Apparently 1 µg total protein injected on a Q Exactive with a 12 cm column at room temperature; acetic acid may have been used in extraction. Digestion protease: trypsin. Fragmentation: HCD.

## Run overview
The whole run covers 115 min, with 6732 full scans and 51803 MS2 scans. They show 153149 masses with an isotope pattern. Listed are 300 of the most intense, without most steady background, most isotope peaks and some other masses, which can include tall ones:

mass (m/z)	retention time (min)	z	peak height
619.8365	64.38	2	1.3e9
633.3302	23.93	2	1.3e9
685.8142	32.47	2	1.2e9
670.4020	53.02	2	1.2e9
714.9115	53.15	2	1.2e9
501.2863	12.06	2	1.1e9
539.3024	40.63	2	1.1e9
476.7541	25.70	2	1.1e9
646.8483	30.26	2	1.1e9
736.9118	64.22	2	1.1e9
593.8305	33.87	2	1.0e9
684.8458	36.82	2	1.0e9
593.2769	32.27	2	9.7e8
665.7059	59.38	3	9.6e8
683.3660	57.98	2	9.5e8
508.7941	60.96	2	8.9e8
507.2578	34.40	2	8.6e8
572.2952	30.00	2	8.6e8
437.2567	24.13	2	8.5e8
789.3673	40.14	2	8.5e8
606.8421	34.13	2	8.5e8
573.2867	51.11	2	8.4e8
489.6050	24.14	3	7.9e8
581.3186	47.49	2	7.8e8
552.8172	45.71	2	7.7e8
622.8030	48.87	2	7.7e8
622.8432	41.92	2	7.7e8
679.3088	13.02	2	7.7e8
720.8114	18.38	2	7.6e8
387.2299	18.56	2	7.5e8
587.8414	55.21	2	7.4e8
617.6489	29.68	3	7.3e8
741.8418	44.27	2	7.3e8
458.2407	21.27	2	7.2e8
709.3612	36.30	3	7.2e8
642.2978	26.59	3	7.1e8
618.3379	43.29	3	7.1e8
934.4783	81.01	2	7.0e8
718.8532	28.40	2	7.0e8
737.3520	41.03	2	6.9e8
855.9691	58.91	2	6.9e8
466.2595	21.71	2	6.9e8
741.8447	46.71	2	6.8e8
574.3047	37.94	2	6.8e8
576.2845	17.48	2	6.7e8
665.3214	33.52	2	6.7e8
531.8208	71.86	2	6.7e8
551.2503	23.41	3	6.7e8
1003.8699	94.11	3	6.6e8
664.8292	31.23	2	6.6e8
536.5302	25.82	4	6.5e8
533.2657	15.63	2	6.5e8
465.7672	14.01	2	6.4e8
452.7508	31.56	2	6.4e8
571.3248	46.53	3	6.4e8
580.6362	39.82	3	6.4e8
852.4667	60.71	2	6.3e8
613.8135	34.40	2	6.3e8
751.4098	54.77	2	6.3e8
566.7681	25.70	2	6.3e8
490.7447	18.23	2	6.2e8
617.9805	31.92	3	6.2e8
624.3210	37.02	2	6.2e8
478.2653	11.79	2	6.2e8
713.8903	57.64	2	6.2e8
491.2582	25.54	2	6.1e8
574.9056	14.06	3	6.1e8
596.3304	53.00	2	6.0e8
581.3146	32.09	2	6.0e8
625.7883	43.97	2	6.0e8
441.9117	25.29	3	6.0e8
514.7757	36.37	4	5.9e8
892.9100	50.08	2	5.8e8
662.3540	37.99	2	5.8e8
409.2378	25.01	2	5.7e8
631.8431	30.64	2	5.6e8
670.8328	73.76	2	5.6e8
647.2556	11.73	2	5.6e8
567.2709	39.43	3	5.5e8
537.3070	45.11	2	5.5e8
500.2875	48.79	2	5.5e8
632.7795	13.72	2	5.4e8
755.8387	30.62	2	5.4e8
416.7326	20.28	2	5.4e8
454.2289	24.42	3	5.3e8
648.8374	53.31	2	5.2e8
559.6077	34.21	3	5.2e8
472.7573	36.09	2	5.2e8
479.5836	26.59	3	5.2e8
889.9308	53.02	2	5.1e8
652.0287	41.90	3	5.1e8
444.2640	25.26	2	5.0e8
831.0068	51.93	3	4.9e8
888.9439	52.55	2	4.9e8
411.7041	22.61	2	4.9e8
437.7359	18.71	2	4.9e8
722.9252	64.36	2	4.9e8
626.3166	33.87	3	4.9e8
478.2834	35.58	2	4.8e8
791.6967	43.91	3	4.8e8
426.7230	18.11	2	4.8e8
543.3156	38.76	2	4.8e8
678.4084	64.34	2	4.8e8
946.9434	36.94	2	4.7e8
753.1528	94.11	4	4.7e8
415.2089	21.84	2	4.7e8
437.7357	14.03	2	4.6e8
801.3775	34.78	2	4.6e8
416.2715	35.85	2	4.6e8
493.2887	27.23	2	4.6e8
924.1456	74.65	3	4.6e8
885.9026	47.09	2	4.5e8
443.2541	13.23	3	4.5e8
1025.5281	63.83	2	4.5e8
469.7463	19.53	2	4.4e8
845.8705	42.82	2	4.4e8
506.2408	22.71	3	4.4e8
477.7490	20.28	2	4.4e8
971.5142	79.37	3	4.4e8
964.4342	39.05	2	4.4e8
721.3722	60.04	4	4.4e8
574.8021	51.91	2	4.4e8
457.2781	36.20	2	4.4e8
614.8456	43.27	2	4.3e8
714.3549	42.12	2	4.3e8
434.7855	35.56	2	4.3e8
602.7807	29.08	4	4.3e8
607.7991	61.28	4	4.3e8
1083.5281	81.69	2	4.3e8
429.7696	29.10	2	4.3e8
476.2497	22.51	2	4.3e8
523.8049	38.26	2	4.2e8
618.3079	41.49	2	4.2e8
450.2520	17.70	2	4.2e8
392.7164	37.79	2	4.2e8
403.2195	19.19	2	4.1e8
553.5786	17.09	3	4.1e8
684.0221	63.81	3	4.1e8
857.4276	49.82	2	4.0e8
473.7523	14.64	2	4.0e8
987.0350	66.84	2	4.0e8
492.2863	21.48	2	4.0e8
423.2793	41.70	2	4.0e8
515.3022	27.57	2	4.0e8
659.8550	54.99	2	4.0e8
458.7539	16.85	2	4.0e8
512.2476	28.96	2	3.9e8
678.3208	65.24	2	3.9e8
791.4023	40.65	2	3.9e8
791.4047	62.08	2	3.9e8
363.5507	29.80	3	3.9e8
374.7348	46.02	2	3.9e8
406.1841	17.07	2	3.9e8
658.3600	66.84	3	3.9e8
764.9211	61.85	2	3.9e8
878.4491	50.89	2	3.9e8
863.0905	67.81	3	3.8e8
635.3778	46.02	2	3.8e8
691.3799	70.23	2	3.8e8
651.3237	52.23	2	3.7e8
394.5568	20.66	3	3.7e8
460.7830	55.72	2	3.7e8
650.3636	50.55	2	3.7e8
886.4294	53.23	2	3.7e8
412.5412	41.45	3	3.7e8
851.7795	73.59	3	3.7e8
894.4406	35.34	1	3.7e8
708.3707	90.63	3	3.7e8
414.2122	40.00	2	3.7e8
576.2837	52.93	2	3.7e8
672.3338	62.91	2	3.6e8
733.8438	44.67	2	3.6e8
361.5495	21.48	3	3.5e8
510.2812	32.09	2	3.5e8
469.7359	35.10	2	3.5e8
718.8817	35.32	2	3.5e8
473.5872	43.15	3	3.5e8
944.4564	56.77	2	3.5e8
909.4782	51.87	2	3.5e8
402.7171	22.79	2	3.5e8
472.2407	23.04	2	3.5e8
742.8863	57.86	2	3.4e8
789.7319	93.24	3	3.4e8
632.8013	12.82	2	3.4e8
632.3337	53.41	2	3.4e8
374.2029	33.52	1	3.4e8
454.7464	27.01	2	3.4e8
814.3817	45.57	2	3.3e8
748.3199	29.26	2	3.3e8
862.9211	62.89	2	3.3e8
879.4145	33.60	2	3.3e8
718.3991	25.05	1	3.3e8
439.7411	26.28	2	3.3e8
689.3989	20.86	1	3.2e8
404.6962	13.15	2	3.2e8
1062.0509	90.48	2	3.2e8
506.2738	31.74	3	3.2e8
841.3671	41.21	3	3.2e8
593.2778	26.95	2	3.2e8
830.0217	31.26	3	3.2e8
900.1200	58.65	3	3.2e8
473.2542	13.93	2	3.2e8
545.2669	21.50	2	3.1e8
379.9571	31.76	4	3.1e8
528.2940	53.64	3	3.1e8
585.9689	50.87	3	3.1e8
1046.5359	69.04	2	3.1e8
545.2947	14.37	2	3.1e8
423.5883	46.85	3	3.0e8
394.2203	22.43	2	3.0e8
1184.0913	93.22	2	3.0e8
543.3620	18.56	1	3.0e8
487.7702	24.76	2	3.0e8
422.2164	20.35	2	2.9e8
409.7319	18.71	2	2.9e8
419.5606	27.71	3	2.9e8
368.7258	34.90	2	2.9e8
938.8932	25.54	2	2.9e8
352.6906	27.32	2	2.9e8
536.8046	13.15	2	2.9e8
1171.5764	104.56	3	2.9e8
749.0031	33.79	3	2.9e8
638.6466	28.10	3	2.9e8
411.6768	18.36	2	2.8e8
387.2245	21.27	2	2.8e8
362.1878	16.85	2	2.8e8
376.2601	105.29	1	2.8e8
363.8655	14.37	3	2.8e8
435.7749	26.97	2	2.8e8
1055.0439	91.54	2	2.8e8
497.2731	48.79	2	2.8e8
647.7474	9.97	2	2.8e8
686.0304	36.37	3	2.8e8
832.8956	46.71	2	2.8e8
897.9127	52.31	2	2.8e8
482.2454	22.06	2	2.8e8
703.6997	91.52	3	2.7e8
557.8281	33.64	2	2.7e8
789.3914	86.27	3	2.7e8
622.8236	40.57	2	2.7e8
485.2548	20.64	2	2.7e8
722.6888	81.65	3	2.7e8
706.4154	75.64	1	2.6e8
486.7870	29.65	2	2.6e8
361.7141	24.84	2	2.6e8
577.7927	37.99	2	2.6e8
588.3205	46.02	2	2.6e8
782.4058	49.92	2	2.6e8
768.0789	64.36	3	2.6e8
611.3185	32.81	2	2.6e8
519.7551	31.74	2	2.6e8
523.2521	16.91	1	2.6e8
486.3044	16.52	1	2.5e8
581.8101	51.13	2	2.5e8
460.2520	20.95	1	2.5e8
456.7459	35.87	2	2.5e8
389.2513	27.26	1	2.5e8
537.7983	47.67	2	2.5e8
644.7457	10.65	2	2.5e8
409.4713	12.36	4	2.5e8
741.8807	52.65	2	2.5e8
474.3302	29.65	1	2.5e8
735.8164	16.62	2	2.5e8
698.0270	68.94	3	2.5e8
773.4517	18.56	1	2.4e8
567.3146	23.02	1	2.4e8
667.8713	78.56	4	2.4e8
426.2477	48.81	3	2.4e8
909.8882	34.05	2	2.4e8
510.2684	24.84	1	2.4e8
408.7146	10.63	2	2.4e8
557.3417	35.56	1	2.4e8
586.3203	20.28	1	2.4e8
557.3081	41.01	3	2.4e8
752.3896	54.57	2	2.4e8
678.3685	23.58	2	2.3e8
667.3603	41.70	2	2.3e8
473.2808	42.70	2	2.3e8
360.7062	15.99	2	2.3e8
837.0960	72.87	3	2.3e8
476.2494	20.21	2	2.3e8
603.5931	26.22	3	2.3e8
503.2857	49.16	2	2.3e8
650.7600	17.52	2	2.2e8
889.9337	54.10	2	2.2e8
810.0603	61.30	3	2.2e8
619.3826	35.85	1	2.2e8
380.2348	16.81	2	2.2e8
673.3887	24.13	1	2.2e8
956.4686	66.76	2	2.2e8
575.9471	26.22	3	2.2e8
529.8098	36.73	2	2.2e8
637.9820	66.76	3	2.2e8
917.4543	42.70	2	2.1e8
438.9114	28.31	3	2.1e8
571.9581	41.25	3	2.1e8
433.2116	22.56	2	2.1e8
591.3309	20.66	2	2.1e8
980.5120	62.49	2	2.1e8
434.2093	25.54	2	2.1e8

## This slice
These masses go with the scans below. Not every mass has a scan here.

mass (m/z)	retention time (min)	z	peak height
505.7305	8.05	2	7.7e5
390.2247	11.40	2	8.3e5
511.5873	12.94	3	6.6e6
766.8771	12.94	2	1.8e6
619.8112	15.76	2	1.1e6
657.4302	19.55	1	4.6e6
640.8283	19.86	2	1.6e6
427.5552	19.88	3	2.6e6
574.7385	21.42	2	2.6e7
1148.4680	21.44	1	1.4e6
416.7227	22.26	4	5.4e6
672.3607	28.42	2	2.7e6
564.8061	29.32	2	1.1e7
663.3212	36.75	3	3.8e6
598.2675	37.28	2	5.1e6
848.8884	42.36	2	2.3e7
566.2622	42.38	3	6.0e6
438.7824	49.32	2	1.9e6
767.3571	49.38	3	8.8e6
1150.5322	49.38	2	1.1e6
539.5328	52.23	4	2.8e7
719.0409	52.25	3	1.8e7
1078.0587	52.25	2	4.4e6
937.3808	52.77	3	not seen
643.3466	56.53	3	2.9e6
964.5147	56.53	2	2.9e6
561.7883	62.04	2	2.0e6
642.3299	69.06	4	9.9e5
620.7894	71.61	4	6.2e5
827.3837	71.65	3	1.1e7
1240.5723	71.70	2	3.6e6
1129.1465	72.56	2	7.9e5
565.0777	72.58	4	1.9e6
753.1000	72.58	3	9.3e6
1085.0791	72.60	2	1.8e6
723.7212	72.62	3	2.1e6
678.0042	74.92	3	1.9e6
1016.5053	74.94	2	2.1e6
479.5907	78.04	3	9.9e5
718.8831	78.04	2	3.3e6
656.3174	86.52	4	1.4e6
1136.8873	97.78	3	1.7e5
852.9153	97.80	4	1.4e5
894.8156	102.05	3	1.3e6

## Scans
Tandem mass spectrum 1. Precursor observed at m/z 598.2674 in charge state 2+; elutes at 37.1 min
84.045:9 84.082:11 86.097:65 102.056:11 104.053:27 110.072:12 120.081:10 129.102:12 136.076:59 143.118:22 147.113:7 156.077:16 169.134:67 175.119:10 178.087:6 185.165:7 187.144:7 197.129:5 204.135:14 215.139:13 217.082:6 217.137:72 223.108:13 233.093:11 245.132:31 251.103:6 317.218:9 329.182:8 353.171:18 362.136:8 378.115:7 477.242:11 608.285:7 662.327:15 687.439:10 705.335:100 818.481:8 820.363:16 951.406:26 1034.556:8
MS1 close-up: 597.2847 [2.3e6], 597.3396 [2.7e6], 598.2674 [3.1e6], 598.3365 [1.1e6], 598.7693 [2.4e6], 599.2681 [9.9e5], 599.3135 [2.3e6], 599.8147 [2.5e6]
Sequence: LMMDPMSGASR [firm]
Marked peaks: 705.335 [y7] | 217.137 [a2] | 86.097 [imm(L/I)] | 245.132 [b2] | 104.053 [imm(M)] | 951.406 [y9] | 353.171 [y7++] | 820.363 [y8] | 477.242 [y5] | 175.119 [y1] | 378.115 [int(MMD)] | 608.285 [y6]

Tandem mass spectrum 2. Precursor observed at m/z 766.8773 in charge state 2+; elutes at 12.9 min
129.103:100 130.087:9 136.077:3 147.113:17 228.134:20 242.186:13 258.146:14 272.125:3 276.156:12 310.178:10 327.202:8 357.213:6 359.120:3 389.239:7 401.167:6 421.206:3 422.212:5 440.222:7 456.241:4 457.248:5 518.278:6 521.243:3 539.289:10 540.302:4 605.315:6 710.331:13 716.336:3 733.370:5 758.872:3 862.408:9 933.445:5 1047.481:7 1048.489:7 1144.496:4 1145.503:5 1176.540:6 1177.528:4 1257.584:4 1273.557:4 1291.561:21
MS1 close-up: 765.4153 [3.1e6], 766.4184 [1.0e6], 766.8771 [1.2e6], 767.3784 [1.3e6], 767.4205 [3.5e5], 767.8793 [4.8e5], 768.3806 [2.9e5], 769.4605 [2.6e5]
Sequence: LKDENAEQSEIEK [firm]
Marked peaks: 129.103 [y1-H2O] | 1291.561 [y11] | 147.113 [y1] | 258.146 [y2-H2O] | 710.331 [y12++] | 242.186 [b2] | 276.156 [y2] | 862.408 [y7] | 130.087 [y1-NH3] | 1048.489 [y9 isotope] | 389.239 [y3] | 1047.481 [y9] | 357.213 [b3] | 1176.540 [y10] | 605.315 [y5] | 518.278 [y4] | 1145.503 [b10 isotope] | 933.445 [y8] | 733.370 [y6] | 1273.557 [y11-H2O] | 1257.584 [b11] | 1144.496 [b10] | 359.120 [int(DEN)] | 716.336 [y6-NH3]

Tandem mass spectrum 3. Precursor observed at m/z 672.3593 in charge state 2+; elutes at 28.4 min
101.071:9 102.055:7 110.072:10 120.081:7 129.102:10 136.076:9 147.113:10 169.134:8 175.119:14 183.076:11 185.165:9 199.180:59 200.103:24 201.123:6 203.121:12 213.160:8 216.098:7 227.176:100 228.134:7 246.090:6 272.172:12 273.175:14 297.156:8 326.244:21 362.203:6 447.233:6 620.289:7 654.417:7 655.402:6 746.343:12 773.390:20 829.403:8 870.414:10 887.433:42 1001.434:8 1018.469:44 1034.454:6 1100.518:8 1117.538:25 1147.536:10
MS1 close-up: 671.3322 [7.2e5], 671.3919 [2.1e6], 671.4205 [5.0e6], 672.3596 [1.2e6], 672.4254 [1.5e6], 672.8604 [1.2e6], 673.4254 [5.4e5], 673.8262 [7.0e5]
Sequence: ILVMNTPQANSR [firm]
Marked peaks: 227.176 [b2] | 199.180 [a2] | 1018.469 [y9] | 887.433 [y8] | 1117.538 [y10] | 200.103 [int(QA)] | 326.244 [b3] | 773.390 [y7] | 175.119 [y1] | 870.414 [y8-NH3] | 101.071 [imm(Q)] | 185.165 [int(LV-CO)] | 1100.518 [y10-NH3] | 213.160 [int(LV)] | 297.156 [int(PQA)] | 216.098 [int(NT)] | 447.233 [y4] | 246.090 [int(MN)]

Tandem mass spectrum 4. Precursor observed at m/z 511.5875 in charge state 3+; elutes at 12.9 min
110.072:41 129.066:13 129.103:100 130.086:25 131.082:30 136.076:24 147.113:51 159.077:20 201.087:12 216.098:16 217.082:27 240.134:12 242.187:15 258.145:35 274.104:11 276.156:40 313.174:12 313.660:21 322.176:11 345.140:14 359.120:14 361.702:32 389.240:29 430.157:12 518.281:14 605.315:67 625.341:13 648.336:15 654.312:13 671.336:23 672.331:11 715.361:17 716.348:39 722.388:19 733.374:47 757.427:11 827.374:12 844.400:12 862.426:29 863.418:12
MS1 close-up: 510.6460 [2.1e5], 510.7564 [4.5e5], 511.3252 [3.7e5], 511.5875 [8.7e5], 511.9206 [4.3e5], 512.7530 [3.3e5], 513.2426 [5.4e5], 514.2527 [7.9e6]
The same neutral mass as scan 2, at another charge and at about the same time. Recurring here: that scan's b2, y1, y2, y3, y4, y5 and y6.
Sequence: LKDENAEQSEIEK [firm]
Marked peaks: 129.103 [y1-H2O] | 605.315 [y5] | 147.113 [y1] | 733.374 [y6] | 276.156 [y2] | 716.348 [y6-NH3] | 258.145 [y2-H2O] | 389.240 [y3] | 217.082 [int(SE)] | 130.086 [y1-NH3] | 671.336 [b6] | 715.361 [y6-H2O] | 216.098 [int(QS)] | 242.187 [b2] | 518.281 [y4] | 359.120 [int(DEN)] | 345.140 [int(EQS)] | 654.312 [b6-NH3] | 844.400 [y7-H2O] | 430.157 [int(DENA)] | 201.087 [int(AE)]

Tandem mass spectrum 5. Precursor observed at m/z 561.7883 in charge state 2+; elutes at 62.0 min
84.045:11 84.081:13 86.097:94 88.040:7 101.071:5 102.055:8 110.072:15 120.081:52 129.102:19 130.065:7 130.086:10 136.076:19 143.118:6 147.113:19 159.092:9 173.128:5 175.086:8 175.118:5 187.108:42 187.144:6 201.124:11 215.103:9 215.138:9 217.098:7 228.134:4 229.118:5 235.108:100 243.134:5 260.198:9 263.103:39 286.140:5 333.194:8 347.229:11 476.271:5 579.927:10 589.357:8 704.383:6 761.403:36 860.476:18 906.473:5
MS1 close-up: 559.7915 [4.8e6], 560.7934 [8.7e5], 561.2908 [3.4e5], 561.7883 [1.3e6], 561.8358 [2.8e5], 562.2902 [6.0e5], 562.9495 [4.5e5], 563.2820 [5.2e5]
Sequence: DFVGDIESLK [firm]
Marked peaks: 235.108 [a2] | 86.097 [imm(L/I)] | 120.081 [imm(F)] | 263.103 [b2] | 761.403 [y7] | 129.102 [y1-H2O] | 147.113 [y1] | 860.476 [y8] | 84.081 [imm(K-NH3)] | 347.229 [y3] | 201.124 [int(SL)] | 84.045 [imm(E-H2O)] | 130.086 [y1-NH3] | 260.198 [y2] | 215.138 [int(IE-CO)] | 589.357 [y5] | 102.055 [imm(E)] | 88.040 [a1] | 704.383 [y6] | 229.118 [int(DI)] | 243.134 [int(IE)] | 286.140 [int(GDI)] | 476.271 [y4] | 173.128 [int(SL-CO)]

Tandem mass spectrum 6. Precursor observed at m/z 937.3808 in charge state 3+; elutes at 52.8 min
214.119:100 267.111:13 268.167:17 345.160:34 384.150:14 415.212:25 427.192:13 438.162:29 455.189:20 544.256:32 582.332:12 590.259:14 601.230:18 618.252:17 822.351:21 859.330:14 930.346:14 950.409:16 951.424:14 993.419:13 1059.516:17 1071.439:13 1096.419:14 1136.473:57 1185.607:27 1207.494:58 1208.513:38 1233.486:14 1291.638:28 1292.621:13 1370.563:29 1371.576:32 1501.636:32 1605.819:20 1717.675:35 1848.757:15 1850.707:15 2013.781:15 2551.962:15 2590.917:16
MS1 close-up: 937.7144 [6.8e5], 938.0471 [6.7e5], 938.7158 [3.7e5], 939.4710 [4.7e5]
Sequence: NVMPDNGAYMSEMYAGEQYDEHMK [firm]
Marked peaks: 214.119 [b2] | 1207.494 [y10] | 1136.473 [y9] | 1717.675 [y14] | 345.160 [b3] | 1371.576 [y11 isotope] | 544.256 [y4] | 1501.636 [y12] | 1370.563 [y11] | 415.212 [y3] | 822.351 [y6] | 455.189 [int(PDNGA)] | 618.252 [int(PDNGAY)] | 950.409 [y7] | 1848.757 [y15] | 384.150 [int(PDNG)] | 859.330 [y14++] | 1233.486 [y21++] | 267.111 [int(EH)]

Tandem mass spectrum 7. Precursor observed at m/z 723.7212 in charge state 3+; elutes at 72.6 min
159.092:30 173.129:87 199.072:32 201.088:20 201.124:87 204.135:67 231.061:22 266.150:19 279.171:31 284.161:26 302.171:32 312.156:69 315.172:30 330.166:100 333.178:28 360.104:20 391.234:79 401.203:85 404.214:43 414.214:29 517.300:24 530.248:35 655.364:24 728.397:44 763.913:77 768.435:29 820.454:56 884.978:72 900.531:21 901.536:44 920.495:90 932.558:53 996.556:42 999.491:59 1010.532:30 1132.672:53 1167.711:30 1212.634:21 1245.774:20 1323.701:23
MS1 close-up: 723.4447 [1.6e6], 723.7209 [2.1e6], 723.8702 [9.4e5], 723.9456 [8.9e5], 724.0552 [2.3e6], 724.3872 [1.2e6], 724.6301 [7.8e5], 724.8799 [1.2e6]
Sequence: [Acetyl]-SSLAEIASRPENLELLAEGK [firm]
Marked peaks: 330.166 [b3] | 920.495 [y17++] | 173.129 [int(SL-CO)] | 201.124 [int(SL)] | 401.203 [b4] | 763.913 [y14++] | 884.978 [y16++] | 312.156 [b3-H2O] | 204.135 [y2] | 820.454 [y15++] | 728.397 [y13++] | 404.214 [y4] | 530.248 [b5] | 302.171 [a3] | 199.072 [b2-H2O] | 333.178 [y3] | 517.300 [y5] | 201.088 [int(AE)]

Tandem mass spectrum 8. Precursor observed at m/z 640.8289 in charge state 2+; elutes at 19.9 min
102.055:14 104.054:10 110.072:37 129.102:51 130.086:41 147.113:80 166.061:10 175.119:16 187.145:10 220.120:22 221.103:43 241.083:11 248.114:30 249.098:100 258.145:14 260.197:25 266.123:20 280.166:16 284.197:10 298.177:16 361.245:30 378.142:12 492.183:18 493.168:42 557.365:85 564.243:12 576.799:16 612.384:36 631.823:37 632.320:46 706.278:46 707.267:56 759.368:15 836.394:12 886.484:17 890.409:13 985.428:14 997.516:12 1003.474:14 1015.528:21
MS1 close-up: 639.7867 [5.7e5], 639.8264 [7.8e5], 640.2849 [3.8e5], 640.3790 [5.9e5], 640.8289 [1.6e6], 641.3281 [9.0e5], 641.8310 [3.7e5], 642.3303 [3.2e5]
Sequence: QHEDVDPVTIK [firm]
Marked peaks: 249.098 [b2-NH3] | 557.365 [y5] | 147.113 [y1] | 707.267 [b6-NH3] | 129.102 [y1-H2O] | 632.320 [prec-NH3++] | 706.278 [b6-H2O] | 493.168 [b4-NH3] | 130.086 [y1-NH3] | 110.072 [imm(H)] | 631.823 [prec-H2O++] | 361.245 [y3] | 248.114 [b2-H2O] | 260.197 [y2] | 1015.528 [y9] | 266.123 [b2] | 492.183 [b4-H2O] | 886.484 [y8] | 576.799 [y10++] | 298.177 [int(PVT)] | 280.166 [int(PVT-H2O)] | 102.055 [imm(E)] | 378.142 [b3-NH3] | 997.516 [y9-H2O]

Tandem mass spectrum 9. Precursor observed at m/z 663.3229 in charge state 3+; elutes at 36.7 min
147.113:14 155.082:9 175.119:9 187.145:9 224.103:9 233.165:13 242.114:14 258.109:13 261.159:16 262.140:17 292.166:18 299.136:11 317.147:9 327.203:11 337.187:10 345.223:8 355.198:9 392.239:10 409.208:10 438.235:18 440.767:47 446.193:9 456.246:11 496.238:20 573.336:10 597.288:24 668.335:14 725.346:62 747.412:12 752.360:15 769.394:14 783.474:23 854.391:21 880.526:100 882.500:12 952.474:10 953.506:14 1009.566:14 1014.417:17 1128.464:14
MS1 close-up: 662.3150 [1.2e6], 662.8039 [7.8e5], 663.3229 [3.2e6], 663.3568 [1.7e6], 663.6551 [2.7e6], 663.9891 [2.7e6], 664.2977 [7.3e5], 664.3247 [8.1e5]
Sequence: YKPGSITINC[Carbamidomethyl]EGATSFDK [firm]
Marked peaks: 725.346 [y7] | 597.288 [y5] | 854.391 [y8] | 496.238 [y4] | 292.166 [b2] | 262.140 [y2] | 1014.417 [y9] | 1128.464 [y10] | 242.114 [int(PGS)] | 147.113 [y1] | 258.109 [int(EGA)] | 747.412 [b7] | 456.246 [int(PGSIT)] | 409.208 [y3] | 355.198 [int(PGSI)] | 224.103 [int(PGS-H2O)]
Likely interfering peptide: TSQEPPIIDVAR (2+), giving 175.119 [y1] | 317.147 [b3] | 345.223 [y3] | 573.336 [y5] | 783.474 [y7] | 880.526 [y8] | 1009.566 [y9]

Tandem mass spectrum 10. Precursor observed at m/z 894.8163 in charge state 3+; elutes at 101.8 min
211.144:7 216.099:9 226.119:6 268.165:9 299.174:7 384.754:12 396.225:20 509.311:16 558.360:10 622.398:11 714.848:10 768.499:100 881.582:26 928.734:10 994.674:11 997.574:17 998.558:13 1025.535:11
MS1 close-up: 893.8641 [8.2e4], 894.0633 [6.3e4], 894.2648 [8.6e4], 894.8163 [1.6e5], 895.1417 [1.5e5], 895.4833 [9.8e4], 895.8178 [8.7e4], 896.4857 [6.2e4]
Sequence: unknown

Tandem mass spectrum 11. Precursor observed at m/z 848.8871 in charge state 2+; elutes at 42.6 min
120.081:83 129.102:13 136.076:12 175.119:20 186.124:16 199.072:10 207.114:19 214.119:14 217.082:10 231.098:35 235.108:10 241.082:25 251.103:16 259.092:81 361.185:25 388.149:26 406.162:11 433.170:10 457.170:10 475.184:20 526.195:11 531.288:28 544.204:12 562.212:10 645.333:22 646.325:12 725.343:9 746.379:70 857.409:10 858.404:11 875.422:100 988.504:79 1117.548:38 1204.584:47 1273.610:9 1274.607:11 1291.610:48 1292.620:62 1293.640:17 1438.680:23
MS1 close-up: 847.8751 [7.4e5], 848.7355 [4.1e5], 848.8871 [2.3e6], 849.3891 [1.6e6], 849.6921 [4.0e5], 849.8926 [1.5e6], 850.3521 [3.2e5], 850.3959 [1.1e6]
Sequence: EEFSSEIETNGLGER [firm]
Marked peaks: 875.422 [y8] | 120.081 [imm(F)] | 259.092 [b2] | 988.504 [y9] | 746.379 [y7] | 1292.620 [y12 isotope] | 1291.610 [y12] | 1204.584 [y11] | 1117.548 [y10] | 231.098 [a2] | 531.288 [y5] | 388.149 [b3-H2O] | 241.082 [b2-H2O] | 361.185 [y3] | 1438.680 [y13] | 645.333 [y6] | 475.184 [b4-H2O] | 175.119 [y1] | 207.114 [int(FS-CO)] | 406.162 [b3] | 1274.607 [y12-H2O isotope] | 858.404 [y8-H2O isotope] | 857.409 [y8-H2O] | 235.108 [int(FS)] | 562.212 [b5-H2O] | 199.072 [int(SE-H2O)] | 217.082 [int(SE)] | 1273.610 [y12-H2O]

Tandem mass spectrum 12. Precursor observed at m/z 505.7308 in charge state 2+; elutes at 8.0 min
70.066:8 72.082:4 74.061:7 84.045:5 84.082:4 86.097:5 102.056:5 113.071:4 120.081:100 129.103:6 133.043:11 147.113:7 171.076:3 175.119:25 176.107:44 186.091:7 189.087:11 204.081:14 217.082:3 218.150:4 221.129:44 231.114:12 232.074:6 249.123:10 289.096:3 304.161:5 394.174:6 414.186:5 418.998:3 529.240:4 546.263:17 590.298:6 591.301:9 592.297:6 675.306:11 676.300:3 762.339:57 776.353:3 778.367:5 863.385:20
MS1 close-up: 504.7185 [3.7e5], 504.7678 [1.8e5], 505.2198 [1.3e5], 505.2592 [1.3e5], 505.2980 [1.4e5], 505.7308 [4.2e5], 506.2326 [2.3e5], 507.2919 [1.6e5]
Sequence: FTSENQER [firm]
Marked peaks: 120.081 [imm(F)] | 762.339 [y6] | 221.129 [a2] | 175.119 [y1] | 863.385 [y7] | 546.263 [y4] | 231.114 [b2-H2O] | 675.306 [y5] | 189.087 [int(TS)] | 249.123 [b2] | 74.061 [imm(T)] | 102.056 [imm(E)] | 304.161 [y2] | 84.045 [imm(E-H2O)] | 529.240 [y4-NH3] | 171.076 [int(TS-H2O)] | 217.082 [int(SE)]

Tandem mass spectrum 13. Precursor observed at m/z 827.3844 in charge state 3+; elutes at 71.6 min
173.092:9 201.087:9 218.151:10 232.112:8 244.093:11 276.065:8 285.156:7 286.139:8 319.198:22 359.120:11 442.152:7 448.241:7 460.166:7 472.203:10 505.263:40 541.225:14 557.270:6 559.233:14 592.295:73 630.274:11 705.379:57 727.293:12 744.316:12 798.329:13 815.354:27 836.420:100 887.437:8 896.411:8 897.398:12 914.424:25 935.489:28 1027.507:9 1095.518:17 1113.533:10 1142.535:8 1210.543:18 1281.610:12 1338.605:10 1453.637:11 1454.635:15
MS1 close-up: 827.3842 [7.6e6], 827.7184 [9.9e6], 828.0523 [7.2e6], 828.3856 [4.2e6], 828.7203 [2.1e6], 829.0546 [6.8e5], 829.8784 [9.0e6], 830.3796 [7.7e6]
Sequence: AEGSDVANAVLDGADC[Carbamidomethyl]VMLSGETAK [firm]
Marked peaks: 836.420 [y8] | 592.295 [y6] | 705.379 [y7] | 505.263 [y5] | 935.489 [y9] | 815.354 [b9] | 914.424 [b10] | 319.198 [y3] | 1210.543 [y11] | 1095.518 [y10] | 1454.635 [y14 isotope] | 541.225 [b6-H2O] | 559.233 [b6] | 798.329 [b9-NH3] | 897.398 [b10-NH3] | 744.316 [b8] | 727.293 [b8-NH3] | 630.274 [b7] | 1453.637 [y14] | 244.093 [int(DGA)] | 359.120 [int(DGAD)] | 218.151 [y2] | 1338.605 [y13] | 201.087 [b2] | 1027.507 [b11] | 173.092 [a2] | 276.065 [int(DC[Carbamidomethyl])] | 286.139 [int(DVA)] | 1142.535 [b12] | 896.411 [b10-H2O] | 460.166 [b5] | 448.241 [y4] | 285.156 [int(VAN)]

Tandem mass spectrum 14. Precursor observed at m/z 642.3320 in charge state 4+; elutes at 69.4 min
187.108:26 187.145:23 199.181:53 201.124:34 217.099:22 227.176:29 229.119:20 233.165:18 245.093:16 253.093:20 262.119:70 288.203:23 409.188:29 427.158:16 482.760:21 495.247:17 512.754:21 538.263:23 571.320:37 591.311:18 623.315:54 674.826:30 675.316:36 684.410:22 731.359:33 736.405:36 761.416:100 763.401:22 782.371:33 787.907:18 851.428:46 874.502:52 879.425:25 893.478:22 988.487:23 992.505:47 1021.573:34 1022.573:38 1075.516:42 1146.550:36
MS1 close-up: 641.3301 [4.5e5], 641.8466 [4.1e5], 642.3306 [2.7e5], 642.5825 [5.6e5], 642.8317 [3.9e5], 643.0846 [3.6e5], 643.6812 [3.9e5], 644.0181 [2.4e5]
Sequence: LLESSHDPLILCVASHDIGEYVR [firm]
Marked peaks: 623.315 [y5] | 199.181 [a2] | 992.505 [b9] | 851.428 [y7] | 1075.516 [y9] | 1146.550 [y10] | 736.405 [y6] | 201.124 [int(DI-CO)] | 731.359 [y13++] | 782.371 [b7] | 674.826 [y12++] | 227.176 [b2] | 879.425 [b8] | 538.263 [y9++] | 988.487 [y8] | 217.099 [int(LC)] | 253.093 [int(HD)] | 229.119 [int(DI)] | 787.907 [y14++] | 427.158 [int(SSHD)]

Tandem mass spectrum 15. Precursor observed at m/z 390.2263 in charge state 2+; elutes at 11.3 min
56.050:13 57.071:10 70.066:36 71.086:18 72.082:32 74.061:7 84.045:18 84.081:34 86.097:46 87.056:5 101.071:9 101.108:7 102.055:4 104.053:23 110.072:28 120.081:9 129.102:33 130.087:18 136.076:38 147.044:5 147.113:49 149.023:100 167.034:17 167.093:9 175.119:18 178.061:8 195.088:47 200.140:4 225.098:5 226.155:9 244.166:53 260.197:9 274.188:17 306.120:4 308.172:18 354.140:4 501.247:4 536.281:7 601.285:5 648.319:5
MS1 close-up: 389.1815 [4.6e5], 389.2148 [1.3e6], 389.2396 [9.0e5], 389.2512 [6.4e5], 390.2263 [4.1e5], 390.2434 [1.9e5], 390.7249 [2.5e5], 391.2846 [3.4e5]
Sequence: GHLLDPK [good]
Marked peaks: 244.166 [y2] | 147.113 [y1] | 195.088 [b2] | 86.097 [imm(L/I)] | 70.066 [imm(P)] | 84.081 [imm(K-NH3)] | 129.102 [y1-H2O] | 110.072 [imm(H)] | 308.172 [b3] | 130.087 [y1-NH3] | 226.155 [y2-H2O] | 167.093 [a2] | 536.281 [b5] | 101.108 [imm(K)]

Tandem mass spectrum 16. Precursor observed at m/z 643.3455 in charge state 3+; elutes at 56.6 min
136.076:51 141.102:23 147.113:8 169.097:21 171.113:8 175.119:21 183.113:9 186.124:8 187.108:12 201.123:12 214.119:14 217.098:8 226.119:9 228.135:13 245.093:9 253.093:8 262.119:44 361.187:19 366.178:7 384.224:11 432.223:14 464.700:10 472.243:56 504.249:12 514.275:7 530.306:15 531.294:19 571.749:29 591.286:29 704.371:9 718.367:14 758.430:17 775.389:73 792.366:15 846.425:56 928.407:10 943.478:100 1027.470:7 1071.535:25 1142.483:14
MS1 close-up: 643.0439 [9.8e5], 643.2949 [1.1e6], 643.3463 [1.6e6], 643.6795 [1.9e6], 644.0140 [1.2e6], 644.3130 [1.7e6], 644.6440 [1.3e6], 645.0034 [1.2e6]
Sequence: FNVAVINVGAPAGGMNAAVR [firm]
Marked peaks: 943.478 [y10] | 775.389 [y8] | 472.243 [y10++] | 846.425 [y9] | 262.119 [b2] | 1071.535 [y12] | 141.102 [int(AP-CO)] | 169.097 [int(AP)] | 175.119 [y1] | 531.294 [b5] | 361.187 [b3] | 530.306 [y5] | 432.223 [b4] | 718.367 [y7] | 214.119 [int(NV)] | 228.135 [int(IN)] | 384.224 [int(NVAV)] | 245.093 [b2-NH3] | 226.119 [int(GAP)] | 171.113 [int(VA)] | 186.124 [int(NV-CO)]

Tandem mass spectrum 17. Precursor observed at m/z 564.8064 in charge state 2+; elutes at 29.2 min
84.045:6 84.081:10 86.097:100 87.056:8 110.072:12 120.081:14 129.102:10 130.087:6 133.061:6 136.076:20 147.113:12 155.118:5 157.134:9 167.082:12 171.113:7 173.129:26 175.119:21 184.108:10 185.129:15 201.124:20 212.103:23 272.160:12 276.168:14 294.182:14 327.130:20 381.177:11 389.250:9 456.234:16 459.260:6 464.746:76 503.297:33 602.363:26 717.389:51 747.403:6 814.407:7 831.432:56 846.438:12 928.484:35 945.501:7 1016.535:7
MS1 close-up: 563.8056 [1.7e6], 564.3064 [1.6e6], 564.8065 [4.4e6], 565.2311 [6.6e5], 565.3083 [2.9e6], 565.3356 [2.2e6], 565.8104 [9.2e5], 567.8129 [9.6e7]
Sequence: LSPNDVNITR [firm]
Marked peaks: 86.097 [imm(L/I)] | 464.746 [y8++] | 831.432 [y7] | 717.389 [y6] | 928.484 [y8] | 503.297 [y4] | 602.363 [y5] | 173.129 [a2] | 212.103 [int(PN)] | 175.119 [y1] | 201.124 [b2] | 327.130 [int(PND)] | 456.234 [y8-NH3++] | 276.168 [y2] | 184.108 [int(PN-CO)] | 389.250 [y3] | 87.056 [imm(N)] | 814.407 [y7-NH3]

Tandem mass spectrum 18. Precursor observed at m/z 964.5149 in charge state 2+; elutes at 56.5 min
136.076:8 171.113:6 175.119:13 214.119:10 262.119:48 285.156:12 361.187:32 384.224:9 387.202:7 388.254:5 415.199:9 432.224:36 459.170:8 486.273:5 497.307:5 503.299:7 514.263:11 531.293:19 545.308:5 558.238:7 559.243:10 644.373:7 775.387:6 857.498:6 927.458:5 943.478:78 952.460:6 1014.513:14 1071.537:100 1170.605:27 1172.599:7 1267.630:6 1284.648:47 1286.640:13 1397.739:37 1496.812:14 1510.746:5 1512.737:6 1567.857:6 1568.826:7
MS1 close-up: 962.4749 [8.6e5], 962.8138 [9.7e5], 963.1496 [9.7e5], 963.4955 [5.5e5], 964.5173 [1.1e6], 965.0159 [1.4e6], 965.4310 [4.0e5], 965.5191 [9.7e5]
The same neutral mass as scan 16, at another charge and at about the same time. Shared peaks include that scan's b2, b3, b4, b5, y1, y8, y10 and y12.
Sequence: FNVAVINVGAPAGGMNAAVR [firm]
Marked peaks: 1071.537 [y12] | 943.478 [y10] | 262.119 [b2] | 1284.648 [y14] | 1397.739 [y15] | 432.224 [b4] | 361.187 [b3] | 1170.605 [y13] | 531.293 [b5] | 1014.513 [y11] | 1496.812 [y16] | 175.119 [y1] | 285.156 [int(NVA)] | 514.263 [b5-NH3] | 214.119 [int(NV)] | 415.199 [b4-NH3] | 384.224 [int(NVAV)] | 503.299 [a5] | 644.373 [b6] | 171.113 [int(VA)] | 775.387 [y8] | 1267.630 [y14-NH3]

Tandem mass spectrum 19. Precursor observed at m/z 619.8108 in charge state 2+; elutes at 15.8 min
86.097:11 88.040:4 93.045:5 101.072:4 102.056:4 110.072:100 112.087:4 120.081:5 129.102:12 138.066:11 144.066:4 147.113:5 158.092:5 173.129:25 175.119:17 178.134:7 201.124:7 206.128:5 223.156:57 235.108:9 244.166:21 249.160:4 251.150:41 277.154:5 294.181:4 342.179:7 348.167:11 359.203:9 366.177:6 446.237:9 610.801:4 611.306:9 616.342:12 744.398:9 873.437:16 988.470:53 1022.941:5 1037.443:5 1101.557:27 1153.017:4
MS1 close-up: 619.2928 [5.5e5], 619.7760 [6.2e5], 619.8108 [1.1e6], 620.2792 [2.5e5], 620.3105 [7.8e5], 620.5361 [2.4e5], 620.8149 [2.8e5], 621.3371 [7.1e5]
Sequence: HLDEQGLSPSR [firm]
Marked peaks: 110.072 [imm(H)] | 223.156 [a2] | 988.470 [y9] | 251.150 [b2] | 1101.557 [y10] | 173.129 [int(LS-CO)] | 175.119 [y1] | 873.437 [y8] | 616.342 [y6] | 86.097 [imm(L/I)] | 348.167 [b3-H2O] | 446.237 [y4] | 744.398 [y7] | 611.306 [prec-NH3++] | 359.203 [y3] | 342.179 [y3-NH3] | 201.124 [int(LS)] | 366.177 [b3] | 158.092 [y1-NH3] | 88.040 [imm(D)] | 101.072 [imm(Q)] | 102.056 [imm(E)] | 112.087 [imm(R-NH3)] | 610.801 [prec-H2O++]

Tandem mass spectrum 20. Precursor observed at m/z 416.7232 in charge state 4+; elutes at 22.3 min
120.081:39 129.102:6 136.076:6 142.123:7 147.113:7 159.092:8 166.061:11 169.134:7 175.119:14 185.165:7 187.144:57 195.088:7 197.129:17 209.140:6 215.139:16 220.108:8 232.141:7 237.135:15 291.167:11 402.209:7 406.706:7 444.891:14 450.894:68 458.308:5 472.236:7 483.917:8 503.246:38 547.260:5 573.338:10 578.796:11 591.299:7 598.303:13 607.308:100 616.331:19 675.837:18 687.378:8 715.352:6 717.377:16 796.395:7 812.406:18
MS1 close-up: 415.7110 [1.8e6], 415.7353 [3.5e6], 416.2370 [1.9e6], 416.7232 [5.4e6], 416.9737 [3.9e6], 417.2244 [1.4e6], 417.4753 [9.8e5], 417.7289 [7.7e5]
Sequence: TLVHGTSRPPAEWGR [firm]
Marked peaks: 607.308 [y11++] | 450.894 [y12+++] | 187.144 [a2] | 675.837 [y12++] | 812.406 [y7] | 197.129 [b2-H2O] | 215.139 [b2] | 237.135 [int(VH)] | 175.119 [y1] | 598.303 [y11-H2O++] | 578.796 [y10++] | 159.092 [imm(W)] | 483.917 [y13+++] | 195.088 [int(HG)] | 402.209 [int(GTSR)] | 232.141 [y2] | 406.706 [y7++] | 209.140 [int(VH-CO)] | 715.352 [y6] | 547.260 [y4]

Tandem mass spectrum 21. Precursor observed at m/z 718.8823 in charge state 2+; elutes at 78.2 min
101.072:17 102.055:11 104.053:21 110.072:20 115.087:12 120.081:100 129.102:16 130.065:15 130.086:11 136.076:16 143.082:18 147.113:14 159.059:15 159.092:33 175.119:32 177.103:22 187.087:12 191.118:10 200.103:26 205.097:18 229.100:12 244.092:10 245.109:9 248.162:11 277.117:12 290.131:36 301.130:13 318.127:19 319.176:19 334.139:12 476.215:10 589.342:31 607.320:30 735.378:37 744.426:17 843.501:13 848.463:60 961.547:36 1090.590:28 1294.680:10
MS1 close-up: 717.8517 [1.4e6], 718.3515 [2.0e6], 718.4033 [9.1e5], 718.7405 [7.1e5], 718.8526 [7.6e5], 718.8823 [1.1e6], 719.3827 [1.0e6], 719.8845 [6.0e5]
Sequence: AAGFEIIQGFLDR [firm]
Marked peaks: 120.081 [imm(F)] | 848.463 [y7] | 735.378 [y6] | 961.547 [y8] | 175.119 [y1] | 607.320 [y5] | 1090.590 [y9] | 200.103 [b3] | 177.103 [int(GF-CO)] | 205.097 [int(GF)] | 143.082 [b2] | 101.072 [imm(Q)] | 334.139 [int(GFE)] | 115.087 [a2] | 277.117 [int(FE)] | 102.055 [imm(E)] | 1294.680 [y11] | 476.215 [b5]

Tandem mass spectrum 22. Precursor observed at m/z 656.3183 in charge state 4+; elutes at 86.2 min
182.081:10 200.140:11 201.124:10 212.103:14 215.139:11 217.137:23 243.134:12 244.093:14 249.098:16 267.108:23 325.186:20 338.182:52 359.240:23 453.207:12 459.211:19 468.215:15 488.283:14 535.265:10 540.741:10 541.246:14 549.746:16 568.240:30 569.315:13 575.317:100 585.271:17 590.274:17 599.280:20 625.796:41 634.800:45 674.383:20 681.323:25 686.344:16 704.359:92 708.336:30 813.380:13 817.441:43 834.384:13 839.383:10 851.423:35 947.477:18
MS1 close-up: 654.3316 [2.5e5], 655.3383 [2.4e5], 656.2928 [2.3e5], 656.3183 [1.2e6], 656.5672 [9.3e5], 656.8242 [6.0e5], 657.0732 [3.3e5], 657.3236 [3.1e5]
Sequence: EHTTDITHYVAFFNELESELAR [firm]
Marked peaks: 575.317 [y5] | 704.359 [y6] | 634.800 [b11++] | 817.441 [y7] | 625.796 [b11-H2O++] | 708.336 [b12++] | 267.108 [b2] | 359.240 [y3] | 599.280 [b10++] | 459.211 [b8-H2O++] | 590.274 [b10-H2O++] | 686.344 [y6-H2O] | 249.098 [b2-H2O] | 549.746 [b9++] | 468.215 [b8++] | 244.093 [int(NE)] | 488.283 [y4] | 243.134 [int(EL)] | 215.139 [int(IT)] | 540.741 [b9-H2O++]

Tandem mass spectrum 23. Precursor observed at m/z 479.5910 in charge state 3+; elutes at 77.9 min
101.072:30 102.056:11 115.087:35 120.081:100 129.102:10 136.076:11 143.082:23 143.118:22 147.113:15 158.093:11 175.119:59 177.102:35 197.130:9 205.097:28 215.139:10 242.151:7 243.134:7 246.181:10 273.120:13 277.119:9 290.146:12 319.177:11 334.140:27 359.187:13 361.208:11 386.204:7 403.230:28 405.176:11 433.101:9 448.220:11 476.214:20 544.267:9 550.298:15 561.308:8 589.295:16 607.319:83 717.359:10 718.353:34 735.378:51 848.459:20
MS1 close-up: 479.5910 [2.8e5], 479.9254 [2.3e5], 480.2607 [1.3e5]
Same neutral mass as scan 21, in a different charge state and at about the same time. Shared peaks include scan 21's b2, b5, y1, y5, y6 and y7.
Sequence: AAGFEIIQGFLDR [firm]
Marked peaks: 120.081 [imm(F)] | 607.319 [y5] | 175.119 [y1] | 735.378 [y6] | 177.102 [int(GF-CO)] | 115.087 [a2] | 718.353 [y6-NH3] | 101.072 [imm(Q)] | 403.230 [y3] | 205.097 [int(GF)] | 334.140 [int(GFE)] | 143.082 [b2] | 848.459 [y7] | 476.214 [b5] | 589.295 [b6] | 550.298 [y4] | 273.120 [y2-NH3] | 359.187 [y6-H2O++] | 290.146 [y2] | 158.093 [y1-NH3] | 405.176 [int(AGFE)] | 448.220 [a5] | 102.056 [imm(E)] | 215.139 [int(EI-CO)] | 277.119 [int(FE)] | 243.134 [int(EI)] | 242.151 [int(IQ)] | 386.204 [y3-NH3]

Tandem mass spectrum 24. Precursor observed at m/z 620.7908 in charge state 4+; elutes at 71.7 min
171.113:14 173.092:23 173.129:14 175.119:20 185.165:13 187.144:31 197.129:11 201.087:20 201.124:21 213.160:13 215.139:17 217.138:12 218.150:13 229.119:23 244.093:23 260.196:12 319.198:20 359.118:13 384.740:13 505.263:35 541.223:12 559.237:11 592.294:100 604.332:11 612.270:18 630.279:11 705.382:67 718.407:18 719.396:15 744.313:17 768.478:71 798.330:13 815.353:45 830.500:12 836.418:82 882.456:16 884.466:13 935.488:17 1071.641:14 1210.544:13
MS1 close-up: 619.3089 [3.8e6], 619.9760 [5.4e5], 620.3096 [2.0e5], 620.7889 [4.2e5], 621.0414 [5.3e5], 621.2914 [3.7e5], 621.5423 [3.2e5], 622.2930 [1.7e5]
The same neutral mass as scan 13, at another charge and at about the same time. Shared peaks include scan 13's y2, y3, y5, y6, y7, y8, y9 and y11.
Sequence: AEGSDVANAVLDGADC[Carbamidomethyl]VMLSGETAK [firm]
Marked peaks: 592.294 [y6] | 836.418 [y8] | 705.382 [y7] | 815.353 [b9] | 505.263 [y5] | 244.093 [int(DGA)] | 173.092 [a2] | 229.119 [int(LD)] | 201.124 [y2-NH3] | 201.087 [b2] | 319.198 [y3] | 612.270 [b7-H2O] | 744.313 [b8] | 935.488 [y9] | 171.113 [int(VA)] | 1210.544 [y11] | 185.165 [int(VL-CO)] | 218.150 [y2] | 213.160 [int(VL)] | 798.330 [b9-NH3] | 359.118 [int(DGAD)] | 541.223 [b6-H2O] | 630.279 [b7] | 559.237 [b6]

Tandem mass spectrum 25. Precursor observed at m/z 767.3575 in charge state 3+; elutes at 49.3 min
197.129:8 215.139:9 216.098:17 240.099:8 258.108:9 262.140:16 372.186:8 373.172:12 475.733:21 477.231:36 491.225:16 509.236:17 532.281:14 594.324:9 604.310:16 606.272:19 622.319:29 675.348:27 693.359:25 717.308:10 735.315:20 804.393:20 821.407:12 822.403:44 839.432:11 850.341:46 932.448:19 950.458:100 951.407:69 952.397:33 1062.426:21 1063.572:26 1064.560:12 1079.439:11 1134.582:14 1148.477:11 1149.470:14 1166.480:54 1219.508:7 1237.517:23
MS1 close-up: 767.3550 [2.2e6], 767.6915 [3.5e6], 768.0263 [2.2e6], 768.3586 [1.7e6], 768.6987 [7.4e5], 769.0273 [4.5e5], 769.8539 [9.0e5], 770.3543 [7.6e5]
Sequence: ELEHLAEQLASQTDEESQDK [firm]
Marked peaks: 950.458 [b8] | 1166.480 [y10] | 850.341 [y7] | 822.403 [b7] | 477.231 [y4] | 622.319 [b5] | 693.359 [b6] | 1237.517 [y11] | 1062.426 [y9-NH3] | 475.733 [b8++] | 735.315 [y6] | 804.393 [b7-H2O] | 606.272 [y5] | 932.448 [b8-H2O] | 216.098 [int(SQ)] | 509.236 [b4] | 491.225 [b4-H2O] | 262.140 [y2] | 604.310 [b5-H2O] | 1134.582 [b10] | 373.172 [y3-NH3] | 1148.477 [y10-H2O] | 717.308 [y6-H2O] | 258.108 [int(EQ)] | 594.324 [a5] | 215.139 [a2] | 372.186 [y3-H2O] | 240.099 [int(EQ-H2O)] | 1219.508 [y11-H2O]

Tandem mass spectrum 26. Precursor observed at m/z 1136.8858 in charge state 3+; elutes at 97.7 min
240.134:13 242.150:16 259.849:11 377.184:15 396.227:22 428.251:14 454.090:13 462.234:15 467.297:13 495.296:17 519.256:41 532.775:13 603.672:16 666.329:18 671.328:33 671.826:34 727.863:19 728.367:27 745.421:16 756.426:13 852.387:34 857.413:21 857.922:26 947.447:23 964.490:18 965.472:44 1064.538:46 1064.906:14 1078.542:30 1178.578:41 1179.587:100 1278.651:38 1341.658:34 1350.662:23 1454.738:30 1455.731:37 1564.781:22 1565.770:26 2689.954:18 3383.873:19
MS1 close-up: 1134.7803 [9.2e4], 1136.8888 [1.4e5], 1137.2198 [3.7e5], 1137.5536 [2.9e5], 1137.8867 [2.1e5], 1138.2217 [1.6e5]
Sequence: HLDQEQTIVNYIQMMSGAAVTNANLFGWEK [firm]
Marked peaks: 1179.587 [y10] | 1064.538 [b9] | 965.472 [b8] | 519.256 [y4] | 1178.578 [b10] | 1278.651 [y11] | 1455.731 [b12 isotope] | 852.387 [b7] | 671.826 [b11++ isotope] | 1341.658 [b11] | 671.328 [b11++] | 1078.542 [y9] | 1454.738 [b12] | 728.367 [b12++ isotope] | 1565.770 [b13-NH3] | 857.922 [b14++ isotope] | 947.447 [b8-H2O] | 1564.781 [y15] | 857.413 [b14++] | 727.863 [b12++] | 666.329 [y5] | 964.490 [y8] | 242.150 [int(IQ)] | 377.184 [int(VNY)] | 462.234 [y3] | 428.251 [int(TIVN)] | 532.775 [b9++]

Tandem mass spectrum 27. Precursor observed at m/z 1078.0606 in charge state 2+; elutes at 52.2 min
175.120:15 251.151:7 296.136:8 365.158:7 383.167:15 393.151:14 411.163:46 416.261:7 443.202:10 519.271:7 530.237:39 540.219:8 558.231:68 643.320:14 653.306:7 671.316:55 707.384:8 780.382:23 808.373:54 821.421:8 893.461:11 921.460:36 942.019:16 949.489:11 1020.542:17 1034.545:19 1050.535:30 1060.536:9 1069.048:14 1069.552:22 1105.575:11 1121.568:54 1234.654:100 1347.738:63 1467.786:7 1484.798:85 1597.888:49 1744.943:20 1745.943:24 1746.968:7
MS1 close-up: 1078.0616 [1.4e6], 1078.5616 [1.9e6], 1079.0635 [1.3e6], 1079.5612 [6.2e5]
Sequence: DGTHFLHILATQNQYQLR [firm]
Marked peaks: 1234.654 [y10] | 1484.798 [y12] | 558.231 [b5] | 1347.738 [y11] | 671.316 [b6] | 808.373 [b7] | 1121.568 [y9] | 1597.888 [y13] | 411.163 [b4] | 530.237 [a5] | 921.460 [b8] | 1050.535 [y8] | 1745.943 [y14 isotope] | 780.382 [b14-NH3++] | 1069.552 [prec-NH3++] | 1744.943 [y14] | 1034.545 [b9] | 1020.542 [y17++] | 383.167 [a4] | 175.120 [y1] | 643.320 [a6] | 393.151 [b4-H2O] | 1069.048 [prec-H2O++] | 1105.575 [b10] | 949.489 [y7] | 893.461 [a8] | 443.202 [int(GTHF)] | 821.421 [y6] | 296.136 [int(GTH)] | 707.384 [y5] | 540.219 [b5-H2O] | 251.151 [int(LH)] | 416.261 [y3] | 1467.786 [y12-NH3] | 653.306 [b6-H2O]

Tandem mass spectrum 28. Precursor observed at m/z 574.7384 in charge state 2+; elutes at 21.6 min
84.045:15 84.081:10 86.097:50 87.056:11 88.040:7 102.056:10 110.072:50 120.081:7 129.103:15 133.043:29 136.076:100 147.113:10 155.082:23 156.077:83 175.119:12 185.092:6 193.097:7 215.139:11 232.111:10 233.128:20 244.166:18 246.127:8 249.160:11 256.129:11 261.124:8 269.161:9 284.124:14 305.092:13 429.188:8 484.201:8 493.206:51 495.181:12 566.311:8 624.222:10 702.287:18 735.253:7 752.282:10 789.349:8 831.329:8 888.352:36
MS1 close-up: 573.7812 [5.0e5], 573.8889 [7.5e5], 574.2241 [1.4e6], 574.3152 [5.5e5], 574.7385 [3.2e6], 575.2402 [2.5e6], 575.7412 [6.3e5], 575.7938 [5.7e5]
Sequence: YPGEGTDC[Carbamidomethyl]IH [firm]
Marked peaks: 136.076 [imm(Y)] | 156.077 [y1] | 493.206 [y9++] | 110.072 [imm(H)] | 86.097 [imm(L/I)] | 888.352 [y8] | 133.043 [imm(C(cam))] | 155.082 [int(PG)] | 233.128 [a2] | 702.287 [y6] | 84.045 [imm(E-H2O)] | 284.124 [int(PGE)] | 102.056 [imm(E)] | 269.161 [y2] | 484.201 [y9-H2O++] | 261.124 [b2] | 429.188 [y3] | 831.329 [y7] | 88.040 [imm(D)]

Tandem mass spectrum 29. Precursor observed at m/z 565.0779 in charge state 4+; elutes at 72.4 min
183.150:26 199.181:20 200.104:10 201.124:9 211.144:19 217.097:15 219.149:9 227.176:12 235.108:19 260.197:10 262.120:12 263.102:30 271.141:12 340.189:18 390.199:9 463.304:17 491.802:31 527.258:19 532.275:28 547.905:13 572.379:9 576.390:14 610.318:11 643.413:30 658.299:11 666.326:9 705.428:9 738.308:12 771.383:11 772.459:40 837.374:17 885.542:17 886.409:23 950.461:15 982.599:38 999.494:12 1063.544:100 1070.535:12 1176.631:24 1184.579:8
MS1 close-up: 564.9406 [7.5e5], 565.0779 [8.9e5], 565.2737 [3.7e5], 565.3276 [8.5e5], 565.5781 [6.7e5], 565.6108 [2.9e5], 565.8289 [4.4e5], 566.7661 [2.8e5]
Sequence: ILVHIENEDIVPLEAAQLLK [firm]
Marked peaks: 1063.544 [b9] | 772.459 [y7] | 982.599 [y9] | 491.802 [y9++] | 643.413 [y6] | 532.275 [b9++] | 183.150 [int(PL-CO)] | 1176.631 [b10] | 199.181 [a2] | 211.144 [int(PL)] | 340.189 [int(PLE)] | 463.304 [b4] | 885.542 [y8] | 576.390 [b5] | 271.141 [int(AAQ)] | 227.176 [b2] | 610.318 [int(PLEAAQ)] | 200.104 [int(AQ)] | 260.197 [y2] | 705.428 [b6] | 572.379 [y5]

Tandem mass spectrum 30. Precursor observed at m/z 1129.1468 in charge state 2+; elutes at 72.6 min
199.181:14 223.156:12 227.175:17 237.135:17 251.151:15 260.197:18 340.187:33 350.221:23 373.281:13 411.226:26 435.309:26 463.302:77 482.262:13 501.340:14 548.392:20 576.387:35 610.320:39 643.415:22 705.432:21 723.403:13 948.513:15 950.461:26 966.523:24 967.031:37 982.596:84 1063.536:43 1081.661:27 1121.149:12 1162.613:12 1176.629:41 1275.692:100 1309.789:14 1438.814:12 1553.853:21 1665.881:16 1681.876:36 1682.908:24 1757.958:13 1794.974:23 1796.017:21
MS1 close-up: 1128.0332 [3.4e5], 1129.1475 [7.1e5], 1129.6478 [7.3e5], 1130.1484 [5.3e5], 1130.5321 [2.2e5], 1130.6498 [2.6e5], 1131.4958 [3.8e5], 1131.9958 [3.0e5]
The same neutral mass as scan 29, at another charge and at about the same time. The peaks in common include that scan's b4, b5, b6, b9, b10, y2, y6 and y9.
Sequence: ILVHIENEDIVPLEAAQLLK [firm]
Marked peaks: 1275.692 [b11] | 982.596 [y9] | 463.302 [b4] | 1063.536 [b9] | 1176.629 [b10] | 610.320 [int(PLEAAQ)] | 967.031 [y17++ isotope] | 576.387 [b5] | 340.187 [int(PLE)] | 1081.661 [y10] | 435.309 [a4] | 411.226 [int(PLEA)] | 966.523 [y17++] | 1794.974 [y16] | 350.221 [int(LVH)] | 643.415 [y6] | 705.432 [b6] | 548.392 [a5] | 260.197 [y2] | 227.175 [b2] | 237.135 [int(VH)] | 251.151 [int(HI)] | 948.513 [b8] | 501.340 [y4] | 199.181 [a2] | 1309.789 [y12] | 373.281 [y3] | 482.262 [int(PLEAA)] | 223.156 [int(HI-CO)] | 1438.814 [y13]

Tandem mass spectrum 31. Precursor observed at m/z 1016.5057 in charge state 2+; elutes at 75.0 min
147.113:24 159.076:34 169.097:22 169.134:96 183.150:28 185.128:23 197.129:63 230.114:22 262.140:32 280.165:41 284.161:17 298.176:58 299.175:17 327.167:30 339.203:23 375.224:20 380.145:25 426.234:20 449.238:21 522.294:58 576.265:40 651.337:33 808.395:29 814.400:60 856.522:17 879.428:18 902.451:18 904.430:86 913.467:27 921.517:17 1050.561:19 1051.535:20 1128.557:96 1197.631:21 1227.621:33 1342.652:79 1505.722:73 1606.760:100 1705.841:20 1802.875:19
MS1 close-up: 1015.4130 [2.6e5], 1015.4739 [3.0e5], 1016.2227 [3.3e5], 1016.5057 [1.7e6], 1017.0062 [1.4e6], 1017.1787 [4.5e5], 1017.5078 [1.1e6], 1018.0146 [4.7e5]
Sequence: SAAPVTYDVSQVYEFLDK [firm]
Marked peaks: 1606.760 [y13] | 169.134 [int(PV-CO)] | 1128.557 [y9] | 1342.652 [y11] | 1505.722 [y12] | 197.129 [int(PV)] | 814.400 [y6] | 298.176 [int(PVT)] | 522.294 [y4] | 280.165 [int(PVT-H2O)] | 576.265 [int(PVTYD)] | 159.076 [b2] | 1227.621 [y10] | 651.337 [y5] | 262.140 [y2] | 327.167 [b4] | 913.467 [y7] | 380.145 [int(TYD)] | 147.113 [y1] | 339.203 [int(AAPV)] | 230.114 [b3] | 169.097 [int(AP)] | 375.224 [y3] | 1705.841 [y14] | 426.234 [b5] | 1802.875 [y15]

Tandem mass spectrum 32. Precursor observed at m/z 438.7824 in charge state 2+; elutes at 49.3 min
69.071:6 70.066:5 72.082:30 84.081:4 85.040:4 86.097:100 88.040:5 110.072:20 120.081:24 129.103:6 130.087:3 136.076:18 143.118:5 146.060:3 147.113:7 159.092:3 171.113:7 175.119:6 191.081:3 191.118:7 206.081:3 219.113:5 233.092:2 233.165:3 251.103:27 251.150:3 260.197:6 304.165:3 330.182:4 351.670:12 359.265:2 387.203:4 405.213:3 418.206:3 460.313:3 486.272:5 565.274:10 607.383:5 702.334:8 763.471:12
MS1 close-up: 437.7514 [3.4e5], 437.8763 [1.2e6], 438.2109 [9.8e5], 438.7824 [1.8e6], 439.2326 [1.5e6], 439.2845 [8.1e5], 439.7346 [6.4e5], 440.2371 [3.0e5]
Sequence: IGVFTVLK [firm]
Marked peaks: 86.097 [imm(L/I)] | 72.082 [imm(V)] | 120.081 [imm(F)] | 763.471 [y7] | 171.113 [b2] | 147.113 [y1] | 260.197 [y2] | 129.103 [y1-H2O] | 607.383 [y5] | 143.118 [a2] | 84.081 [imm(K-NH3)] | 460.313 [y4] | 130.087 [y1-NH3] | 405.213 [int(GVFT)] | 304.165 [int(GVF)] | 359.265 [y3]

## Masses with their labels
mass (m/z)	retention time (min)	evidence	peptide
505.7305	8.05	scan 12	FTSENQER
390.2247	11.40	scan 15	GHLLDPK
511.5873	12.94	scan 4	LKDENAEQSEIEK
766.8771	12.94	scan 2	LKDENAEQSEIEK
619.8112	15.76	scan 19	HLDEQGLSPSR
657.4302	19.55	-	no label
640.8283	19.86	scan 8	QHEDVDPVTIK
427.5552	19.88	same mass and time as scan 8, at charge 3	QHEDVDPVTIK
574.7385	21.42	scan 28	YPGEGTDC[Carbamidomethyl]IH
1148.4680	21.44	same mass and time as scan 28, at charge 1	YPGEGTDC[Carbamidomethyl]IH
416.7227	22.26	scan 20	TLVHGTSRPPAEWGR
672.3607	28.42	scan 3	ILVMNTPQANSR
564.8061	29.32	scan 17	LSPNDVNITR
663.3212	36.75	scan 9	YKPGSITINC[Carbamidomethyl]EGATSFDK
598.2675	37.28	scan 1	LMMDPMSGASR
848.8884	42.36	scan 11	EEFSSEIETNGLGER
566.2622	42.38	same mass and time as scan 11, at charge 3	EEFSSEIETNGLGER
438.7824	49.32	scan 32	IGVFTVLK
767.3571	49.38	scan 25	ELEHLAEQLASQTDEESQDK
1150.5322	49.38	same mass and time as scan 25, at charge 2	ELEHLAEQLASQTDEESQDK
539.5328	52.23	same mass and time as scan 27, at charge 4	DGTHFLHILATQNQYQLR
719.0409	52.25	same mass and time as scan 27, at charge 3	DGTHFLHILATQNQYQLR
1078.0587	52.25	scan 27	DGTHFLHILATQNQYQLR
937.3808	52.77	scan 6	NVMPDNGAYMSEMYAGEQYDEHMK
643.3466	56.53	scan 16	FNVAVINVGAPAGGMNAAVR
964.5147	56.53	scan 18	FNVAVINVGAPAGGMNAAVR
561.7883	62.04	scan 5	DFVGDIESLK
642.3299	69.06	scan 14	LLESSHDPLILCVASHDIGEYVR
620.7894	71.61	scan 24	AEGSDVANAVLDGADC[Carbamidomethyl]VMLSGETAK
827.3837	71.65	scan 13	AEGSDVANAVLDGADC[Carbamidomethyl]VMLSGETAK
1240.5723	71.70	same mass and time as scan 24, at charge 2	AEGSDVANAVLDGADC[Carbamidomethyl]VMLSGETAK
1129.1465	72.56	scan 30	ILVHIENEDIVPLEAAQLLK
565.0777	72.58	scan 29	ILVHIENEDIVPLEAAQLLK
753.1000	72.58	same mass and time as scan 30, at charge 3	ILVHIENEDIVPLEAAQLLK
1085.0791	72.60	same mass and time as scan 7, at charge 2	[Acetyl]-SSLAEIASRPENLELLAEGK
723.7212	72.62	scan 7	[Acetyl]-SSLAEIASRPENLELLAEGK
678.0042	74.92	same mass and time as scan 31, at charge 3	SAAPVTYDVSQVYEFLDK
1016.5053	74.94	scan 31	SAAPVTYDVSQVYEFLDK
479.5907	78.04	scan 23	AAGFEIIQGFLDR
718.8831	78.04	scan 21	AAGFEIIQGFLDR
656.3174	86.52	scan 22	EHTTDITHYVAFFNELESELAR
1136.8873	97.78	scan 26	HLDQEQTIVNYIQMMSGAAVTNANLFGWEK
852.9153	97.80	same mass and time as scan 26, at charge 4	HLDQEQTIVNYIQMMSGAAVTNANLFGWEK
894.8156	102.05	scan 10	no label